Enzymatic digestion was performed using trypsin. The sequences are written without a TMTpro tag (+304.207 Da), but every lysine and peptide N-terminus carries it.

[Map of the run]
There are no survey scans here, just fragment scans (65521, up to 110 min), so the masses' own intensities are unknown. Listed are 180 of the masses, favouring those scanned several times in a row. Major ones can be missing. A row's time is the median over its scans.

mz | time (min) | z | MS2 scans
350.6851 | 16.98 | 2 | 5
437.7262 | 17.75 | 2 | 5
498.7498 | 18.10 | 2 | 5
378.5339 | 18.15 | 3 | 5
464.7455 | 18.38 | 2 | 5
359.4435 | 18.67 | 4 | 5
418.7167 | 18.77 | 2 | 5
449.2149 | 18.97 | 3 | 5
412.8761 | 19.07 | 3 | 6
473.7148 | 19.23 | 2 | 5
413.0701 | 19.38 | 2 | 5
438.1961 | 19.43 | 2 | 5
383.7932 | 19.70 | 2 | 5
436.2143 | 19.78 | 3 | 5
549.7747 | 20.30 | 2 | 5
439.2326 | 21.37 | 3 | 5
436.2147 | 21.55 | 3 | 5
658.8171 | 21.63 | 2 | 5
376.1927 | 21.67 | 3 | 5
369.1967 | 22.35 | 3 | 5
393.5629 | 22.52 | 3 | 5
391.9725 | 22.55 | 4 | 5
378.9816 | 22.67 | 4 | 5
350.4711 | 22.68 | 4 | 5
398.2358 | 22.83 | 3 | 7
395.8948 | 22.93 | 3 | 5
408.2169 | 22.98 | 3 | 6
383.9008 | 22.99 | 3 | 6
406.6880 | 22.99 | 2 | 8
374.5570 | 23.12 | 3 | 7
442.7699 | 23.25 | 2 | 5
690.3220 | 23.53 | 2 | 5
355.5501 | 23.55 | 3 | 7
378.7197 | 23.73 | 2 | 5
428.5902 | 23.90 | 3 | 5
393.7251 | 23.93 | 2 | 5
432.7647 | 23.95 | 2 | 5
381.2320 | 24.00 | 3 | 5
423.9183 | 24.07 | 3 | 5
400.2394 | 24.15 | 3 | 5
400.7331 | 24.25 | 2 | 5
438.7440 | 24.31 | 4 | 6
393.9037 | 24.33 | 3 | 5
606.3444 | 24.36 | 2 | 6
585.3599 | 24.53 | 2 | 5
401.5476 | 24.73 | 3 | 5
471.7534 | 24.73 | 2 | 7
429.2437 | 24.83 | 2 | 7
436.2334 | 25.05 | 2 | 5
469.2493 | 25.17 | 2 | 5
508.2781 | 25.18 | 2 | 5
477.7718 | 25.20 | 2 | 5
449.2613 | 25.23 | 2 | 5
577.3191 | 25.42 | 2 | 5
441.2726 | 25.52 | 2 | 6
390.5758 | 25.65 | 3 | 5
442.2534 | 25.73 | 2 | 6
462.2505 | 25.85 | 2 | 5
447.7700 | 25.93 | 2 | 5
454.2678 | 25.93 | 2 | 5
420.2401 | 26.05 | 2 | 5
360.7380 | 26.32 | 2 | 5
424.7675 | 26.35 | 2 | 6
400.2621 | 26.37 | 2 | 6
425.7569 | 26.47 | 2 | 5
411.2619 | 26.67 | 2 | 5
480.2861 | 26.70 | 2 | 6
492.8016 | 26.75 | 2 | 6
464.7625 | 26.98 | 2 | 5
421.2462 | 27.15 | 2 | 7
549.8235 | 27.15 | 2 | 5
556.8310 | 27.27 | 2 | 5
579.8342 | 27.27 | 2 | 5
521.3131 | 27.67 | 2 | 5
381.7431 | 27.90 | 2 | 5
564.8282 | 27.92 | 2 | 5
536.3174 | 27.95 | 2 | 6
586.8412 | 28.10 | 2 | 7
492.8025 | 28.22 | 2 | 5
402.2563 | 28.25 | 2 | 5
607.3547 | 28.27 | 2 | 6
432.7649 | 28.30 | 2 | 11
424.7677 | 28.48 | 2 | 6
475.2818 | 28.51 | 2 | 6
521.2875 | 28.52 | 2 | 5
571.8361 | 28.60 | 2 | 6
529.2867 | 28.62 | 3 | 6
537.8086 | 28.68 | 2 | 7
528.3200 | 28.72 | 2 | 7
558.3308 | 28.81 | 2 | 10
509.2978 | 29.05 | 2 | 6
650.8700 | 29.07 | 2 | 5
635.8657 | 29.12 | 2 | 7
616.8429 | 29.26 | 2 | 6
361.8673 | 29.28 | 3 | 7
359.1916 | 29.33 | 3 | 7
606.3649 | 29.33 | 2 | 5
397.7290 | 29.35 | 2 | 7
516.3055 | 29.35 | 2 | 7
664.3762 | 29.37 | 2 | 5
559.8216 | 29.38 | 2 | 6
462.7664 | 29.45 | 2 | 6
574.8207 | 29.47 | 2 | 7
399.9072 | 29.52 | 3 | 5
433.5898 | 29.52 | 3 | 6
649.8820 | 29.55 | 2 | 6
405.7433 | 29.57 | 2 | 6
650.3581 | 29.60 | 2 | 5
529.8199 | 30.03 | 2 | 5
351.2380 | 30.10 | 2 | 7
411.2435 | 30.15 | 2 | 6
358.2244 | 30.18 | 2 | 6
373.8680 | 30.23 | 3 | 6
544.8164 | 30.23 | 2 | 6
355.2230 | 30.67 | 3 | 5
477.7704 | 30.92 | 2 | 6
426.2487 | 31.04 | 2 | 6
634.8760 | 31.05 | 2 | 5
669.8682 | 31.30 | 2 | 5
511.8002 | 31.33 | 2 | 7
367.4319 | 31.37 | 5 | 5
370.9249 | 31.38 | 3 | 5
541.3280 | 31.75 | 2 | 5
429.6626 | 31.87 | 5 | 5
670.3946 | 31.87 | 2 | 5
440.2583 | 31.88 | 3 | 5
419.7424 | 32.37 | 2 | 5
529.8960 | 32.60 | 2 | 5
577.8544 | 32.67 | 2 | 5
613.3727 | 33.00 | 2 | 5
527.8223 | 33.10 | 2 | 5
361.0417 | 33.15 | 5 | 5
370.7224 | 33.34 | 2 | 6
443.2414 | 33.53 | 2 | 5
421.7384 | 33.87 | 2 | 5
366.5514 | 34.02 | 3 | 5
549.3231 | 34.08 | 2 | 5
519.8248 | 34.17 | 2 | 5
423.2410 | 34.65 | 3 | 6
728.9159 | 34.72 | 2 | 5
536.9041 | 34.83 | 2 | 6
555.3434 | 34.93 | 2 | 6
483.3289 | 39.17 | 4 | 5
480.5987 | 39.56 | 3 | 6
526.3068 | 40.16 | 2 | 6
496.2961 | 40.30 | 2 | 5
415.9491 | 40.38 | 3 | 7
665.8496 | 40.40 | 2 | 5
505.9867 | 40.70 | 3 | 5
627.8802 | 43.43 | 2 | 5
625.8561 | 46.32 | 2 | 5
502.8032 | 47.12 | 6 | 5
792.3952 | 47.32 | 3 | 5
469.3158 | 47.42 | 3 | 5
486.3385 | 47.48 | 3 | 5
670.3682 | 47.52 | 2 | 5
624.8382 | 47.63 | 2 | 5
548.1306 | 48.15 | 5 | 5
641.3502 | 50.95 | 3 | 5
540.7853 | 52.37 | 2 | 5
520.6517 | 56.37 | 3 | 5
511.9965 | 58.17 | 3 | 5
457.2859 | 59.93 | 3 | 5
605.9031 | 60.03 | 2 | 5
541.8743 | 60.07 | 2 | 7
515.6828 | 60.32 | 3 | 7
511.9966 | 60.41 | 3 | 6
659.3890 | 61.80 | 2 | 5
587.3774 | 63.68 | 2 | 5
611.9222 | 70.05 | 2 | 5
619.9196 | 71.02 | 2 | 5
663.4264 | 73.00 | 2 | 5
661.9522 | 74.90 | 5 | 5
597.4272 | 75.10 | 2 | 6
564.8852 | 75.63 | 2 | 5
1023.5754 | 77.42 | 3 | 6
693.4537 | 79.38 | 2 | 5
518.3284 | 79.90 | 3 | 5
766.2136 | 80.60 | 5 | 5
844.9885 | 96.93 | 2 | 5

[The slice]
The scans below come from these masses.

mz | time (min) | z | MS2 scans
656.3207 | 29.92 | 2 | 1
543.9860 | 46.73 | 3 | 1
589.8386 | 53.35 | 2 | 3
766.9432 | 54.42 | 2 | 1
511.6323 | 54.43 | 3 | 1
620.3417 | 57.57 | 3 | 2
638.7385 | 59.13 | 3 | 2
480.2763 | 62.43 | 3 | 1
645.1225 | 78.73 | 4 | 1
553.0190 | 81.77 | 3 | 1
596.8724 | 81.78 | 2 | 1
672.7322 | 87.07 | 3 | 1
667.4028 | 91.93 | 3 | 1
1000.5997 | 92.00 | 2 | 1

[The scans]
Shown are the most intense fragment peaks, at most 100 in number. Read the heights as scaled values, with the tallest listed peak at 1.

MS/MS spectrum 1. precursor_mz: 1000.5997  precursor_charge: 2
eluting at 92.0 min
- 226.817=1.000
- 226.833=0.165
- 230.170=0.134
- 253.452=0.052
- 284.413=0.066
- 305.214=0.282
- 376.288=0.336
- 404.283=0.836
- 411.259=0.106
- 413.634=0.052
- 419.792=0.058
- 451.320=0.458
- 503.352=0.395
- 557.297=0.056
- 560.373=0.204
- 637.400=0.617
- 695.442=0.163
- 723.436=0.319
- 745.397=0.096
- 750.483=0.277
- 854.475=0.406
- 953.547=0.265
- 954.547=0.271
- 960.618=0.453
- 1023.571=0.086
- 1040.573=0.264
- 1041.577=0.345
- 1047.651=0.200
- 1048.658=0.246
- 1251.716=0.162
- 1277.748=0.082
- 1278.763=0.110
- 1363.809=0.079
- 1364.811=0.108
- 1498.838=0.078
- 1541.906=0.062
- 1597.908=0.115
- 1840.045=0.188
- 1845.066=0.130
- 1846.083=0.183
Best hit: VVGYMVSPLLWK
Confidence: confident, 99%
Fragment ions:
m/z 404.283: b1
m/z 637.400: y2
m/z 451.320: y1
m/z 960.618: y5
m/z 854.475: b5
m/z 503.352: b2
m/z 376.288: a1
m/z 723.436: b4
m/z 305.214: intact tag
m/z 750.483: y3
m/z 954.547: b6 isotope
m/z 953.547: b6
m/z 1040.573: b7
m/z 1048.658: y6 isotope
m/z 560.373: b3
m/z 1047.651: y6
m/z 695.442: a4
m/z 1364.811: b10 isotope
m/z 411.259: int(SPLL)
m/z 1363.809: b10

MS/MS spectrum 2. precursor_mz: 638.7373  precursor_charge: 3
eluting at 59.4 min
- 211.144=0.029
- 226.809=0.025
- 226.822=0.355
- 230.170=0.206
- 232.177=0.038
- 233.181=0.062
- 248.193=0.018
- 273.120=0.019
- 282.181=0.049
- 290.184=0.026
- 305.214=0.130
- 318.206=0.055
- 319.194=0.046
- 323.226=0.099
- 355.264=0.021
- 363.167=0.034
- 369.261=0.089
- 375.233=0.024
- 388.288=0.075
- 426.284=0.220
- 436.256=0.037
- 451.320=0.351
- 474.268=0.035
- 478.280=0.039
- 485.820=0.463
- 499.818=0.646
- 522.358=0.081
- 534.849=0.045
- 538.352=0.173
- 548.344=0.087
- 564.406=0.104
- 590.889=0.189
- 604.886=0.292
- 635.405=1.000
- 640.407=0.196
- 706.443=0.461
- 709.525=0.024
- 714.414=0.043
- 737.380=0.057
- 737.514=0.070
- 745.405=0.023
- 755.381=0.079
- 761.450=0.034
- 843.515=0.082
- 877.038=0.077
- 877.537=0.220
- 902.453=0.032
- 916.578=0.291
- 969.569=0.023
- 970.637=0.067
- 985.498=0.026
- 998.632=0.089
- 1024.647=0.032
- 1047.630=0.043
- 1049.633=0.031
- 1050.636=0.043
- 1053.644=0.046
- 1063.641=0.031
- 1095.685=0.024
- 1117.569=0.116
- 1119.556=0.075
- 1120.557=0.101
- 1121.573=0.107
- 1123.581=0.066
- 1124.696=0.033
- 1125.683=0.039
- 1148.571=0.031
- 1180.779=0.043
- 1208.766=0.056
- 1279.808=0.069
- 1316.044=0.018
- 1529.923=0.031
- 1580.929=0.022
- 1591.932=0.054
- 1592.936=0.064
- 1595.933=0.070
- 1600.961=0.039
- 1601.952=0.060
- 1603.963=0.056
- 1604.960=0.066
Best hit: KNFPIAPSK
Confidence: confident, 99%
Fragment ions:
m/z 635.405: y3
m/z 499.818: b3^2
m/z 706.443: y4
m/z 451.320: y1
m/z 604.886: b5^2
m/z 916.578: y6
m/z 426.284: b2^2
m/z 640.407: b6^2
m/z 538.352: y2
m/z 305.214: intact tag
m/z 998.632: b3
m/z 369.261: b1^2
m/z 548.344: b4^2
m/z 737.514: b1
m/z 1279.808: b6
m/z 970.637: a3
m/z 1208.766: b5
m/z 318.206: y3^2
m/z 282.181: int(PIA)
m/z 1063.641: y7
m/z 211.144: int(PI)
m/z 709.525: a1
m/z 1095.685: b4

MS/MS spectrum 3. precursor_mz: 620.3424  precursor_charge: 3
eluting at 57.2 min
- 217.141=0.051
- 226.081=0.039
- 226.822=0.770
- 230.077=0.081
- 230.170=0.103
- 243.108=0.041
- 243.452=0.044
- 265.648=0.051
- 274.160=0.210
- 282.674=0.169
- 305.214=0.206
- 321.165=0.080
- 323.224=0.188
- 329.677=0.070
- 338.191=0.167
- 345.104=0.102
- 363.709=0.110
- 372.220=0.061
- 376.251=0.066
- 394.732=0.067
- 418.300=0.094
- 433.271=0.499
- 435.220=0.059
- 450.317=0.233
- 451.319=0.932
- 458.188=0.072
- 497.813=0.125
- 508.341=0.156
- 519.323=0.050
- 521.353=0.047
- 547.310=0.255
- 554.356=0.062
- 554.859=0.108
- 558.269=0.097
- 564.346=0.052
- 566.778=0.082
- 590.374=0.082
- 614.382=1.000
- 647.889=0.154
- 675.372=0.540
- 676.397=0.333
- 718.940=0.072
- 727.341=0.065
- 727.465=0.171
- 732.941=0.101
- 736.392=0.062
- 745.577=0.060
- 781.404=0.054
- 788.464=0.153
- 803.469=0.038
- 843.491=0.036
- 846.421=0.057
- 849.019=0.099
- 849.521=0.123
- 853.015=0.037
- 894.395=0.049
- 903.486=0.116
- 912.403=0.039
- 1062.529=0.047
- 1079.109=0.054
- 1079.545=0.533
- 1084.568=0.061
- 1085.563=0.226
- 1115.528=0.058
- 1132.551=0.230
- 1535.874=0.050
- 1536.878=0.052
Best hit: QNQLDNDLYK
Confidence: confident, 99%
Fragment ions:
m/z 614.382: y2
m/z 451.319: y1
m/z 675.372: b3
m/z 433.271: b1
m/z 547.310: b2
m/z 1132.551: b7
m/z 305.214: intact tag
m/z 727.465: y3
m/z 788.464: b4
m/z 903.486: b5
m/z 345.104: int(DND)
m/z 458.188: int(LDND)
m/z 1115.528: b7-NH3
m/z 519.323: a2

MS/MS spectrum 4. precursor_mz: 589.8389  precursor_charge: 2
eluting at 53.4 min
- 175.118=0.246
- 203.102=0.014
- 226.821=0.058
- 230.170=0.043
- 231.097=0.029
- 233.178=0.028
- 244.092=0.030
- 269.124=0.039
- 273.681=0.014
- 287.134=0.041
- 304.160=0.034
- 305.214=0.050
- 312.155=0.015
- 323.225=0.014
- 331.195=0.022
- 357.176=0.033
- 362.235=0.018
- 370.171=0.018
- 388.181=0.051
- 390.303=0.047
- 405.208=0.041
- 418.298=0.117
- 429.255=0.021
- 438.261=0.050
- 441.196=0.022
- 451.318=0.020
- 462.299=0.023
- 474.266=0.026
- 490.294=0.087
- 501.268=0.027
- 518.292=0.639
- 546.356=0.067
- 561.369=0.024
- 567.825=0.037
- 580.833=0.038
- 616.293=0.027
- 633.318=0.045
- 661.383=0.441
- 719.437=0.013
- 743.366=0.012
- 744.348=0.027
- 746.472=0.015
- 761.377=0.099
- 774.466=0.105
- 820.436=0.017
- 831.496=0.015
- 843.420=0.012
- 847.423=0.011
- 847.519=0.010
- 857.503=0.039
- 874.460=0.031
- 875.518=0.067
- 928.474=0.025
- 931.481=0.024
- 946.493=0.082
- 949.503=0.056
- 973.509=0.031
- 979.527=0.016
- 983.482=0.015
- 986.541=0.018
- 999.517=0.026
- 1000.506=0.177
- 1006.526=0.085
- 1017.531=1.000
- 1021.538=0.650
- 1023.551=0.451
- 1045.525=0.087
Best hit: IQDLTER
Confidence: confident, 99%
Fragment ions:
m/z 518.292: y4
m/z 661.383: b3
m/z 175.118: y1
m/z 418.298: b1
m/z 774.466: b4
m/z 761.377: y6
m/z 875.518: b5
m/z 546.356: b2
m/z 388.181: y3-NH3
m/z 305.214: intact tag
m/z 390.303: a1
m/z 633.318: y5
m/z 287.134: y2-NH3
m/z 405.208: y3
m/z 857.503: b5-H2O
m/z 580.833: p-H2O^2
m/z 304.160: y2
m/z 357.176: int(QDL)
m/z 501.268: y4-NH3
m/z 744.348: y6-NH3
m/z 616.293: y5-NH3
m/z 986.541: b6-H2O
m/z 746.472: a4
m/z 743.366: y6-H2O
m/z 847.519: a5

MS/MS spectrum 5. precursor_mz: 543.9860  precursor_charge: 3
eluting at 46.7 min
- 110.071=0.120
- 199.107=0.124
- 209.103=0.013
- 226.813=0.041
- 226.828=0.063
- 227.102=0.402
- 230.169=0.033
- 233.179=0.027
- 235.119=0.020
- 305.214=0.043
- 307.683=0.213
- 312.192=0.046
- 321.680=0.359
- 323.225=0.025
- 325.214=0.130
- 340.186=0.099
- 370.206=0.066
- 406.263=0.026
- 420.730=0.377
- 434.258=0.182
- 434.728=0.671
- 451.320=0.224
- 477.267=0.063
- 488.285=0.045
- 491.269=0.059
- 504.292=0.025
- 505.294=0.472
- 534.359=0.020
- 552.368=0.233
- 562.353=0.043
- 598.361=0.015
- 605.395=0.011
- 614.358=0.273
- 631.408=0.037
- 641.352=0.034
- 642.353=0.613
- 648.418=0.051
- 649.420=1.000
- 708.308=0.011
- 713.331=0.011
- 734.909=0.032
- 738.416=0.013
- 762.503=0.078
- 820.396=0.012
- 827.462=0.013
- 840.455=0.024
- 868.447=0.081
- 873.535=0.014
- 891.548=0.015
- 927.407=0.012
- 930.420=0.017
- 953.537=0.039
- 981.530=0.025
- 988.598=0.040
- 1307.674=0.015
Best hit: EAHPEIPTK
Confidence: confident, 99%
Fragment ions:
m/z 649.420: y3
m/z 434.728: b5^2
m/z 642.353: b3
m/z 505.294: b2
m/z 227.102: int(PE)
m/z 321.680: b3^2
m/z 614.358: a3
m/z 552.368: y2
m/z 451.320: y1
m/z 434.258: b1
m/z 325.214: y3^2
m/z 199.107: int(PT)
m/z 110.071: immonium H
m/z 340.186: int(PEI)
m/z 868.447: b5
m/z 762.503: y4
m/z 370.206: b4^2
m/z 491.269: b6^2
m/z 312.192: int(IPT)
m/z 305.214: intact tag
m/z 988.598: y6
m/z 953.537: a6
m/z 631.408: y3-H2O
m/z 406.263: a1
m/z 981.530: b6
m/z 840.455: a5
m/z 534.359: y2-H2O
m/z 235.119: int(HP)
m/z 891.548: y5
m/z 873.535: y5-H2O
m/z 209.103: int(AH)

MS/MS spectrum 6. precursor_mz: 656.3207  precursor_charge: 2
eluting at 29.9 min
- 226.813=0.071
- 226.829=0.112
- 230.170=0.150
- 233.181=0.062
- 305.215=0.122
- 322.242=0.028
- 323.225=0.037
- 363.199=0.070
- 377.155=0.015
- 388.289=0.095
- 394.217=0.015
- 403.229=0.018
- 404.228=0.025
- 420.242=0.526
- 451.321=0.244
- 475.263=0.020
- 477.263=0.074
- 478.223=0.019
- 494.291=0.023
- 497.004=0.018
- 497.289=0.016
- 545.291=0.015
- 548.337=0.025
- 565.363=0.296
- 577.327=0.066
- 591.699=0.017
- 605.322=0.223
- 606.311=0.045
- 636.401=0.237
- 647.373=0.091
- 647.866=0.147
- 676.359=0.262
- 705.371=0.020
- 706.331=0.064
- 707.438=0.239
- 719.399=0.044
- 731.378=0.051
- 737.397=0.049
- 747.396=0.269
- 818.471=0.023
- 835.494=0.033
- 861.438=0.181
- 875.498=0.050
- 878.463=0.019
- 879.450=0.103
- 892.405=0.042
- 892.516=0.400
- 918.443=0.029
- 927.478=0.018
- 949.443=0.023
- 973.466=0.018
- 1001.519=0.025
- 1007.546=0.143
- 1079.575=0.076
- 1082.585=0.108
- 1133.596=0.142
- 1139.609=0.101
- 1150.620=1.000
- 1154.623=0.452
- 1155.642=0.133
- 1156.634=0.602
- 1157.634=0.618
Best hit: DADVEDTSR
Confidence: fairly confident, 90%
Fragment ions:
m/z 420.242: b1
m/z 305.215: intact tag
m/z 363.199: y3
m/z 706.331: y6
m/z 606.311: b3
m/z 892.405: y8
m/z 949.443: b6
m/z 705.371: b4
m/z 478.223: y4

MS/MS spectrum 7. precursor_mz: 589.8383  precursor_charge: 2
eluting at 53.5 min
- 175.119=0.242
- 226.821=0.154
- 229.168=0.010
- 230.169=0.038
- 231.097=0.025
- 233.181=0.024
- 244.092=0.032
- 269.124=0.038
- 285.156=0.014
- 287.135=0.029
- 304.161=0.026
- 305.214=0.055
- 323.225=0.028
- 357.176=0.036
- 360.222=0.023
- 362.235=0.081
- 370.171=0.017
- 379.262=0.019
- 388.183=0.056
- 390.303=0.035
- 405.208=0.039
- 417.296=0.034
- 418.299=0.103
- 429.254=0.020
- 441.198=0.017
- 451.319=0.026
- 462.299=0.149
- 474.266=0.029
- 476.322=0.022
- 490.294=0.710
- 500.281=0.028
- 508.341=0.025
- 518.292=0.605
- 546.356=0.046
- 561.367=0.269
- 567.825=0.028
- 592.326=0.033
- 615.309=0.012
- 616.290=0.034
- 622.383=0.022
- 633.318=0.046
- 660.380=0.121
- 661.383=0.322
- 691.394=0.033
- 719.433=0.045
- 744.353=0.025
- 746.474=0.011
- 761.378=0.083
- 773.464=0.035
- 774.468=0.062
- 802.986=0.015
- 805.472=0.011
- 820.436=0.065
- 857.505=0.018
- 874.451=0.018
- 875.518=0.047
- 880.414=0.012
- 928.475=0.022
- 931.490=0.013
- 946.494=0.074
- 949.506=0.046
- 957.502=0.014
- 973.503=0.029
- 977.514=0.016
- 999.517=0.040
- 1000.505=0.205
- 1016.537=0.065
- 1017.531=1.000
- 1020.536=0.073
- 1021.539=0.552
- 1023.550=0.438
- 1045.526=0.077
The same precursor as scan 4 and at about the same time. The peaks in common include scan 4's b4, b5, y1, y2, y3, y4, y5 and y6.
Best hit: IQDLTER
Confidence: confident, 99%
Fragment ions:
m/z 518.292: y4
m/z 661.383: b3
m/z 175.119: y1
m/z 418.299: b1
m/z 761.378: y6
m/z 774.468: b4
m/z 388.183: y3-NH3
m/z 305.214: intact tag
m/z 875.518: b5
m/z 633.318: y5
m/z 546.356: b2
m/z 405.208: y3
m/z 357.176: int(QDL)
m/z 390.303: a1
m/z 616.290: y5-NH3
m/z 287.135: y2-NH3
m/z 500.281: y4-H2O
m/z 304.161: y2
m/z 744.353: y6-NH3
m/z 857.505: b5-H2O
m/z 615.309: y5-H2O
m/z 746.474: a4

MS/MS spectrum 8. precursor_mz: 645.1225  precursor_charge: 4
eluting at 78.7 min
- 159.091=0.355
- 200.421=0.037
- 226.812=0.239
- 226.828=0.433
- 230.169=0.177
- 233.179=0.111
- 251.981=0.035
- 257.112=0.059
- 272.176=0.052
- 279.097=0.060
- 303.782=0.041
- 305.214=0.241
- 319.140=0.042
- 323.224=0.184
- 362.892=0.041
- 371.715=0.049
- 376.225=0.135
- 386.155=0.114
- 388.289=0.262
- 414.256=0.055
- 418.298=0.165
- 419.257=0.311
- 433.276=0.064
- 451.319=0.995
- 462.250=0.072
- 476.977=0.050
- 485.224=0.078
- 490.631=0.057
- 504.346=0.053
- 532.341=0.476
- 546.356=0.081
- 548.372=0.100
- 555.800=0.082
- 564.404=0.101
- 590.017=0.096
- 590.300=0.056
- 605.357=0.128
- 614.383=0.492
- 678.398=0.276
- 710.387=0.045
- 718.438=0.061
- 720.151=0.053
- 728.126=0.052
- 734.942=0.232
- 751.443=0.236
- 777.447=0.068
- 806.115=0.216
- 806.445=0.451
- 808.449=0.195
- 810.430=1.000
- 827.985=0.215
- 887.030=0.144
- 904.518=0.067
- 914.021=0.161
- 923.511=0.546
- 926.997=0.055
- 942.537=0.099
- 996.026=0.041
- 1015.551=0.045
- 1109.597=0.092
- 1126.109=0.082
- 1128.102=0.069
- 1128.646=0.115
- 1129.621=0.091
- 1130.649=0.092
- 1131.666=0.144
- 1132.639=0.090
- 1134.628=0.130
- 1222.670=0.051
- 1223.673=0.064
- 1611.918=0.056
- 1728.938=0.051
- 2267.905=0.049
Best hit: NLYDIWLKGDHYK
Confidence: confident, 99%
Fragment ions:
m/z 810.430: b4
m/z 451.319: y1
m/z 923.511: b5
m/z 614.383: y2
m/z 532.341: b2
m/z 159.091: immonium W
m/z 419.257: b1
m/z 678.398: y6^2
m/z 305.214: intact tag
m/z 751.443: y3
m/z 734.942: y7^2
m/z 827.985: b8^2
m/z 914.021: b10^2
m/z 376.225: y3^2
m/z 605.357: int(KGD)
m/z 590.017: y9^3
m/z 1109.597: b6
m/z 462.250: y5^2
m/z 1223.673: b7 isotope
m/z 718.438: int(LKGD)
m/z 279.097: int(YD)
m/z 504.346: a2
m/z 1222.670: b7

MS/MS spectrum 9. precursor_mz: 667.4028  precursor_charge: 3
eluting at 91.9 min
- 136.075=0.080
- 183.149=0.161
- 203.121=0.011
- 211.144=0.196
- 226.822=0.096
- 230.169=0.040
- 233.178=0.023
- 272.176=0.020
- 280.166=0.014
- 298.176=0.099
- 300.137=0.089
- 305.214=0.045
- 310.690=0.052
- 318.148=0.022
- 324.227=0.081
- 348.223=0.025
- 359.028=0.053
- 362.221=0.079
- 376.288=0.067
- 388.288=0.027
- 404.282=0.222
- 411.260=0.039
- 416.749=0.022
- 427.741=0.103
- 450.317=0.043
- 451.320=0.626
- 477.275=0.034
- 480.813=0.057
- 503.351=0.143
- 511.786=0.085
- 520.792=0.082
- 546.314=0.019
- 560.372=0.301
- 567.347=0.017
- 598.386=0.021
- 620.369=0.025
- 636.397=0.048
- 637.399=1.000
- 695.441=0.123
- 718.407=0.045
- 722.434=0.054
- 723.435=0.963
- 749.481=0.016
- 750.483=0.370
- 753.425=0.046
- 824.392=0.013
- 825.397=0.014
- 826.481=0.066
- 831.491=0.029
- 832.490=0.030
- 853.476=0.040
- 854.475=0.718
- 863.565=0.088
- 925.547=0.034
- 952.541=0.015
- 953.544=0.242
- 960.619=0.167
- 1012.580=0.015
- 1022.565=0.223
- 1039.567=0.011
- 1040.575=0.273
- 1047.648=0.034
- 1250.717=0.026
Same neutral mass as scan 1, in a different charge state and at about the same time. Recurring here: scan 1's b5, b6, b7, y1, y2, y3, y5 and y6.
Best hit: VVGYMVSPLLWK
Confidence: confident, 99%
Fragment ions:
m/z 637.399: y2
m/z 723.435: b4
m/z 854.475: b5
m/z 451.320: y1
m/z 750.483: y3
m/z 560.372: b3
m/z 1040.575: b7
m/z 953.544: b6
m/z 1022.565: b7-H2O
m/z 404.282: b1
m/z 211.144: int(PL)
m/z 960.619: y5
m/z 183.149: int(PL-CO)
m/z 503.351: b2
m/z 695.441: a4
m/z 298.176: int(SPL)
m/z 300.137: int(MVS-H2O)
m/z 863.565: y4
m/z 324.227: int(PLL)
m/z 136.075: immonium Y
m/z 376.288: a1
m/z 826.481: a5
m/z 480.813: y5^2
m/z 310.690: y2-NH3^2
m/z 305.214: intact tag
m/z 411.260: int(SPLL)
m/z 925.547: a6
m/z 1047.648: y6
m/z 1250.717: b9
m/z 620.369: y2-NH3
m/z 318.148: int(MVS)
m/z 1012.580: a7
m/z 280.166: int(SPL-H2O)

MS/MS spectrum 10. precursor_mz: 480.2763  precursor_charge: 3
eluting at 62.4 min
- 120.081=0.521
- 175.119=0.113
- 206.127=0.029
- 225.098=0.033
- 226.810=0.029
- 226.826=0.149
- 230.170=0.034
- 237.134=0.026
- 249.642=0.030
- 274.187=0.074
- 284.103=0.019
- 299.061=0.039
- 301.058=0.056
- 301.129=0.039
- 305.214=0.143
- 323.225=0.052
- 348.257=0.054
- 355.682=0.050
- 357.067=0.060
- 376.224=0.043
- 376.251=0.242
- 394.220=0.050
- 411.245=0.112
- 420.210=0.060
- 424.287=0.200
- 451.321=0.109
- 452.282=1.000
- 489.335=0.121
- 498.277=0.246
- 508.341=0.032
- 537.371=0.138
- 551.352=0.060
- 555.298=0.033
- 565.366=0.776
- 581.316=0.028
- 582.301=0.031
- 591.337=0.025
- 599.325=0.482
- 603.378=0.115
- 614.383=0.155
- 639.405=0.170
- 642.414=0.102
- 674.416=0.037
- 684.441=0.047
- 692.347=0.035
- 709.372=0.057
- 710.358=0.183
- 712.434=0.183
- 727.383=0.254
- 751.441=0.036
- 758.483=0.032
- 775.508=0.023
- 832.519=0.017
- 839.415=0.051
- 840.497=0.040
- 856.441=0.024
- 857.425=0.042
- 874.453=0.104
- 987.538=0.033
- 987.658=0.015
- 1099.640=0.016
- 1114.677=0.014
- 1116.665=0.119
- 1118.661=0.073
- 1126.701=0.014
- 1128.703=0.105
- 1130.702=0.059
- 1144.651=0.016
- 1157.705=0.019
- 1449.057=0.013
Best hit: FIFQTSHVR
Confidence: confident, 99%
Fragment ions:
m/z 452.282: b1
m/z 565.366: b2
m/z 120.081: immonium F
m/z 599.325: y5
m/z 727.383: y6
m/z 498.277: y4
m/z 424.287: a1
m/z 710.358: y6-NH3
m/z 712.434: b3
m/z 305.214: intact tag
m/z 537.371: a2
m/z 175.119: y1
m/z 411.245: y3
m/z 874.453: y7
m/z 274.187: y2
m/z 709.372: y6-H2O
m/z 355.682: y6-NH3^2
m/z 394.220: y3-NH3
m/z 684.441: a3
m/z 857.425: y7-NH3
m/z 840.497: b4
m/z 225.098: int(SH)
m/z 987.538: y8
m/z 582.301: y5-NH3
m/z 249.642: y4^2
m/z 206.127: y3^2
m/z 581.316: y5-H2O
m/z 237.134: int(HV)
m/z 856.441: y7-H2O

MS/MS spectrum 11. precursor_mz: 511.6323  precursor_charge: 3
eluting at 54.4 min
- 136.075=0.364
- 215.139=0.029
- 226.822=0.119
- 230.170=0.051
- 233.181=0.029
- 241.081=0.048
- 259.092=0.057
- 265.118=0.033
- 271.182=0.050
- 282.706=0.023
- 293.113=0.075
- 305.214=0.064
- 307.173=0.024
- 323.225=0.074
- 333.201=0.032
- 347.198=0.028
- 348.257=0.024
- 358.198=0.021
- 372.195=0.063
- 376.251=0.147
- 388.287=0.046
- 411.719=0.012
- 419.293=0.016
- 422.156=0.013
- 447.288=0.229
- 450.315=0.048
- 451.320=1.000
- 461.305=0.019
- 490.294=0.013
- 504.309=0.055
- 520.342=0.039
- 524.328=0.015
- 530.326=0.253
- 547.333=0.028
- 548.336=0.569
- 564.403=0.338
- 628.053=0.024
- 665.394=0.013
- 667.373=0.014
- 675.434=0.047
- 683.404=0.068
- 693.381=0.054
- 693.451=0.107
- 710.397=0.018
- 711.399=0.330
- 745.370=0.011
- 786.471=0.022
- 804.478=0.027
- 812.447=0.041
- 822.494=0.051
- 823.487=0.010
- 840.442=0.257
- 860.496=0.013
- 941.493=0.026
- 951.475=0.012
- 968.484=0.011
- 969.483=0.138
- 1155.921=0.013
Best hit: AATYEQ(+0.98)IK
Confidence: confident, 99%
Fragment ions:
m/z 451.320: y1
m/z 548.336: b3
m/z 136.075: immonium Y
m/z 564.403: y2
m/z 711.399: b4
m/z 840.442: b5
m/z 530.326: b3-H2O
m/z 447.288: b2
m/z 376.251: b1
m/z 969.483: b6
m/z 693.451: y3
m/z 293.113: int(YE)
m/z 683.404: a4
m/z 305.214: intact tag
m/z 259.092: int(EQ(+0.98))
m/z 822.494: y4
m/z 241.081: int(EQ(+0.98)-H2O)
m/z 675.434: y3-H2O
m/z 812.447: a5
m/z 520.342: a3
m/z 265.118: int(TY)
m/z 804.478: y4-H2O
m/z 941.493: a6
m/z 348.257: a1
m/z 282.706: y2^2
m/z 419.293: a2
m/z 422.156: int(YEQ(+0.98))
m/z 951.475: b6-H2O

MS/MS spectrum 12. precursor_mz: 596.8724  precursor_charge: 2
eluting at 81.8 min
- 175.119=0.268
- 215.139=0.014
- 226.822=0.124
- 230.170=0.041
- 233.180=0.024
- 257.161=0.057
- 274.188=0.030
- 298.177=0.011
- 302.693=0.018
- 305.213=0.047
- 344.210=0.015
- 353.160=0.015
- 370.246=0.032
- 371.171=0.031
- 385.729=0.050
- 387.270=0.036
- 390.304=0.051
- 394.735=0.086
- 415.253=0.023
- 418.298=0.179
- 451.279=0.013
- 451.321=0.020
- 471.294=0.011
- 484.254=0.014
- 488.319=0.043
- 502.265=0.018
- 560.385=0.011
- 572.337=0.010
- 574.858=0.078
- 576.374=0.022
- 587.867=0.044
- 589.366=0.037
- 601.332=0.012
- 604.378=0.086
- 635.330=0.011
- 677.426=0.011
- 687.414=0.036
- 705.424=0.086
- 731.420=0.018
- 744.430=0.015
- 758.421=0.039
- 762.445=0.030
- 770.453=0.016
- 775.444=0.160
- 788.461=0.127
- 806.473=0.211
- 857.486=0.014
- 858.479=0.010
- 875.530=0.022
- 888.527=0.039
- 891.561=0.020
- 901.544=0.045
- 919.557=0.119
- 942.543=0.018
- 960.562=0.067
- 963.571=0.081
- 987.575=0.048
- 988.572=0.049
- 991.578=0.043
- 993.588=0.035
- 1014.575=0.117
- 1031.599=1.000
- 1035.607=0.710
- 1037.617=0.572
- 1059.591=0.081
Best hit: LWTTLVR
Confidence: confident, 99%
Fragment ions:
m/z 175.119: y1
m/z 806.473: b4
m/z 418.298: b1
m/z 775.444: y6
m/z 788.461: b4-H2O
m/z 919.557: b5
m/z 604.378: b2
m/z 705.424: b3
m/z 257.161: y2-NH3
m/z 390.304: a1
m/z 305.213: intact tag
m/z 901.544: b5-H2O
m/z 587.867: p-H2O^2
m/z 488.319: y4
m/z 758.421: y6-NH3
m/z 589.366: y5
m/z 387.270: y3
m/z 687.414: b3-H2O
m/z 370.246: y3-NH3
m/z 274.188: y2
m/z 415.253: int(TTLV)
m/z 891.561: a5
m/z 502.265: int(WTTL)
m/z 677.426: a3
m/z 471.294: y4-NH3
m/z 572.337: y5-NH3

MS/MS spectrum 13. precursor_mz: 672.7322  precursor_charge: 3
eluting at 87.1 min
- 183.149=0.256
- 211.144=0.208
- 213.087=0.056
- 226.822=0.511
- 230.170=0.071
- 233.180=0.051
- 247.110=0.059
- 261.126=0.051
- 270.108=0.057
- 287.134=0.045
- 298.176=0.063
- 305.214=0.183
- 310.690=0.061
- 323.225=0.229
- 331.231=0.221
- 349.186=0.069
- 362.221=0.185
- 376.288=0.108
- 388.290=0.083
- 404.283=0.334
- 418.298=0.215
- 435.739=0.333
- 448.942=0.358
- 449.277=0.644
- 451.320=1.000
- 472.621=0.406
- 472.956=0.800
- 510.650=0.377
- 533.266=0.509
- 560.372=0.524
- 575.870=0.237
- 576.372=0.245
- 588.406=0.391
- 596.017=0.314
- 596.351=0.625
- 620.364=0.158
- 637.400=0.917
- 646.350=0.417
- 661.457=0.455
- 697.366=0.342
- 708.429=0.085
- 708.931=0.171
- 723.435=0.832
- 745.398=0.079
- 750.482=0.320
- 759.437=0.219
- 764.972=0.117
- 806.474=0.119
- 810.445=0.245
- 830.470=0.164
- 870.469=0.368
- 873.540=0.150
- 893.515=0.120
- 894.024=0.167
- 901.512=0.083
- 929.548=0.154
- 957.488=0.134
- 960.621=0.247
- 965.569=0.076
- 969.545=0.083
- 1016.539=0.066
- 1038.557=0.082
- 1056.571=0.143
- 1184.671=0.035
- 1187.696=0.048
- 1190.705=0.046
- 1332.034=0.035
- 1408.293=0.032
Compared with scan 9, the neutral mass is about 15.99 Da heavier. Recurring here: scan 9's b1, b3, b4, y1, y2, y3 and y5. Shifted by that mass: scan 9's b5 to 870.469, b6 to 969.545, b7 to 1056.571.
Best hit: VVGYM(+15.99)VSPLLWK
Confidence: confident, 99%
Fragment ions:
m/z 451.320: y1
m/z 637.400: y2
m/z 723.435: b4
m/z 560.372: b3
m/z 870.469: b5
m/z 404.283: b1
m/z 750.482: y3
m/z 960.621: y5
m/z 305.214: intact tag
m/z 1056.571: b7
m/z 806.474: b5-CH4SO
m/z 376.288: a1
m/z 969.545: b6
m/z 1038.557: b7-H2O
m/z 298.176: int(SPL)
m/z 310.690: y2-NH3^2

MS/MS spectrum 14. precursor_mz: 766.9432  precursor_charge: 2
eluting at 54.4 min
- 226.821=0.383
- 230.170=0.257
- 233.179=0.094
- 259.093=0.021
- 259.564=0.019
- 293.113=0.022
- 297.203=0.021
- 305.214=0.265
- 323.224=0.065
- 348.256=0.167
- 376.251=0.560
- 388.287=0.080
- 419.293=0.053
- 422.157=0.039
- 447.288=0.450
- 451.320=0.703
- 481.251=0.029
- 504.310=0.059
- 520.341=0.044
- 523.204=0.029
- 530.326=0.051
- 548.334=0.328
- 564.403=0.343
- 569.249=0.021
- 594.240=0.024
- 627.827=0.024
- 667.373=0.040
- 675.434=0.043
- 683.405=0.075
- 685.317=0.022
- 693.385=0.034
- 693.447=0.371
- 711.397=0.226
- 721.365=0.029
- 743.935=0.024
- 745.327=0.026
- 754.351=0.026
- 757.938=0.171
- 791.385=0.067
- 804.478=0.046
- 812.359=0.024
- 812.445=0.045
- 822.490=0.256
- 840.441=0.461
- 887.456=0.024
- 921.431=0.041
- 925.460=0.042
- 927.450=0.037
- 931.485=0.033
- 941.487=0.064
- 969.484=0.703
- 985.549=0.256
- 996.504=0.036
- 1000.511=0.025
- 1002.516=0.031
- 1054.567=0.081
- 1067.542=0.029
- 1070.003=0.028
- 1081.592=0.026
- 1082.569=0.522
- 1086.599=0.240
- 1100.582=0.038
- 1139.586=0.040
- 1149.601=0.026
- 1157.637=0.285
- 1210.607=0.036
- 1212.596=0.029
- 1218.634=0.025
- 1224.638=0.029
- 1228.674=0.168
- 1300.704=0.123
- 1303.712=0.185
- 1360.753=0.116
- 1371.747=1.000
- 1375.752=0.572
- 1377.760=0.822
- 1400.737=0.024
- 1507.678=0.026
Same neutral mass as scan 11, in a different charge state and at about the same time. Recurring here: scan 11's b3, b4, b5, b6, y1, y2, y3 and y4.
Best hit: AATYEQ(+0.98)IK
Confidence: confident, 99%
Fragment ions:
m/z 451.320: y1
m/z 969.484: b6
m/z 376.251: b1
m/z 1082.569: b7
m/z 840.441: b5
m/z 447.288: b2
m/z 693.447: y3
m/z 564.403: y2
m/z 548.334: b3
m/z 1157.637: y7
m/z 305.214: intact tag
m/z 822.490: y4
m/z 985.549: y5
m/z 1086.599: y6
m/z 711.397: b4
m/z 757.938: p-H2O^2
m/z 348.256: a1
m/z 1054.567: a7
m/z 683.405: a4
m/z 941.487: a6
m/z 419.293: a2
m/z 530.326: b3-H2O
m/z 804.478: y4-H2O
m/z 812.445: a5
m/z 520.341: a3
m/z 675.434: y3-H2O
m/z 422.157: int(YEQ(+0.98))
m/z 693.385: b4-H2O
m/z 523.204: int(TYEQ(+0.98))
m/z 293.113: int(YE)
m/z 259.093: int(EQ(+0.98))

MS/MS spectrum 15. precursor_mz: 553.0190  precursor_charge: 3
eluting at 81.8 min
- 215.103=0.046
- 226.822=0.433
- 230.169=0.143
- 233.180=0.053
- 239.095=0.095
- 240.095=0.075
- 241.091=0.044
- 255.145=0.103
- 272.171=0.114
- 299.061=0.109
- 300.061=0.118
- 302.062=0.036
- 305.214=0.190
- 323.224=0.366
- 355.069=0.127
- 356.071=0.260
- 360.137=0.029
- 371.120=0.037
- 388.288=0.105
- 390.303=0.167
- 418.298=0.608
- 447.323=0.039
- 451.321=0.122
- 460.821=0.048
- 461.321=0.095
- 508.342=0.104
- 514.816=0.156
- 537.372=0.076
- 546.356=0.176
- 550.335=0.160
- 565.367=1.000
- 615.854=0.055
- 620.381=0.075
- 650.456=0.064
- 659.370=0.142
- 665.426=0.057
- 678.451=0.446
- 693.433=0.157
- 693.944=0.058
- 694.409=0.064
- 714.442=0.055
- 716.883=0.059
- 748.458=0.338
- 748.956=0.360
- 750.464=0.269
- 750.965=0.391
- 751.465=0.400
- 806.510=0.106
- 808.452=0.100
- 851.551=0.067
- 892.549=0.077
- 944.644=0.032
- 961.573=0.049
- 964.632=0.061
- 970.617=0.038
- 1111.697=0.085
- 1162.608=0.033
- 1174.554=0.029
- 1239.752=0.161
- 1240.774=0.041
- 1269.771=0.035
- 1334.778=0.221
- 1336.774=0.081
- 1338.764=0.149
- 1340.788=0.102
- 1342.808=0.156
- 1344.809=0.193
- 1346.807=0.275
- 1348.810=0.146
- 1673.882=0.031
Best hit: LQFLFKPR
Confidence: confident, 98%
Fragment ions:
m/z 418.298: b1
m/z 305.214: intact tag
m/z 546.356: b2
m/z 390.303: a1
m/z 1239.752: y7
m/z 693.433: b3
m/z 272.171: y2
m/z 806.510: b4
m/z 255.145: y2-NH3
m/z 1111.697: y6
m/z 620.381: y7^2
m/z 851.551: y4
m/z 964.632: y5
m/z 665.426: a3

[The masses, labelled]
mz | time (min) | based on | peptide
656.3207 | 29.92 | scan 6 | DADVEDTSR
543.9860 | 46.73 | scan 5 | EAHPEIPTK
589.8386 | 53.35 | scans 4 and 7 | IQDLTER
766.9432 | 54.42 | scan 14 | AATYEQ(+0.98)IK
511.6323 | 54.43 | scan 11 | AATYEQ(+0.98)IK
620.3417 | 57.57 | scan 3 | QNQLDNDLYK
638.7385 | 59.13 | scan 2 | KNFPIAPSK
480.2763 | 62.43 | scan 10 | FIFQTSHVR
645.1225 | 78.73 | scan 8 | NLYDIWLKGDHYK
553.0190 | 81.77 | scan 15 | LQFLFKPR
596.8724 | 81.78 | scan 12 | LWTTLVR
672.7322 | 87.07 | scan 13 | VVGYM(+15.99)VSPLLWK
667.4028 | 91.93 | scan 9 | VVGYMVSPLLWK
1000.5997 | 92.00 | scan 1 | VVGYMVSPLLWK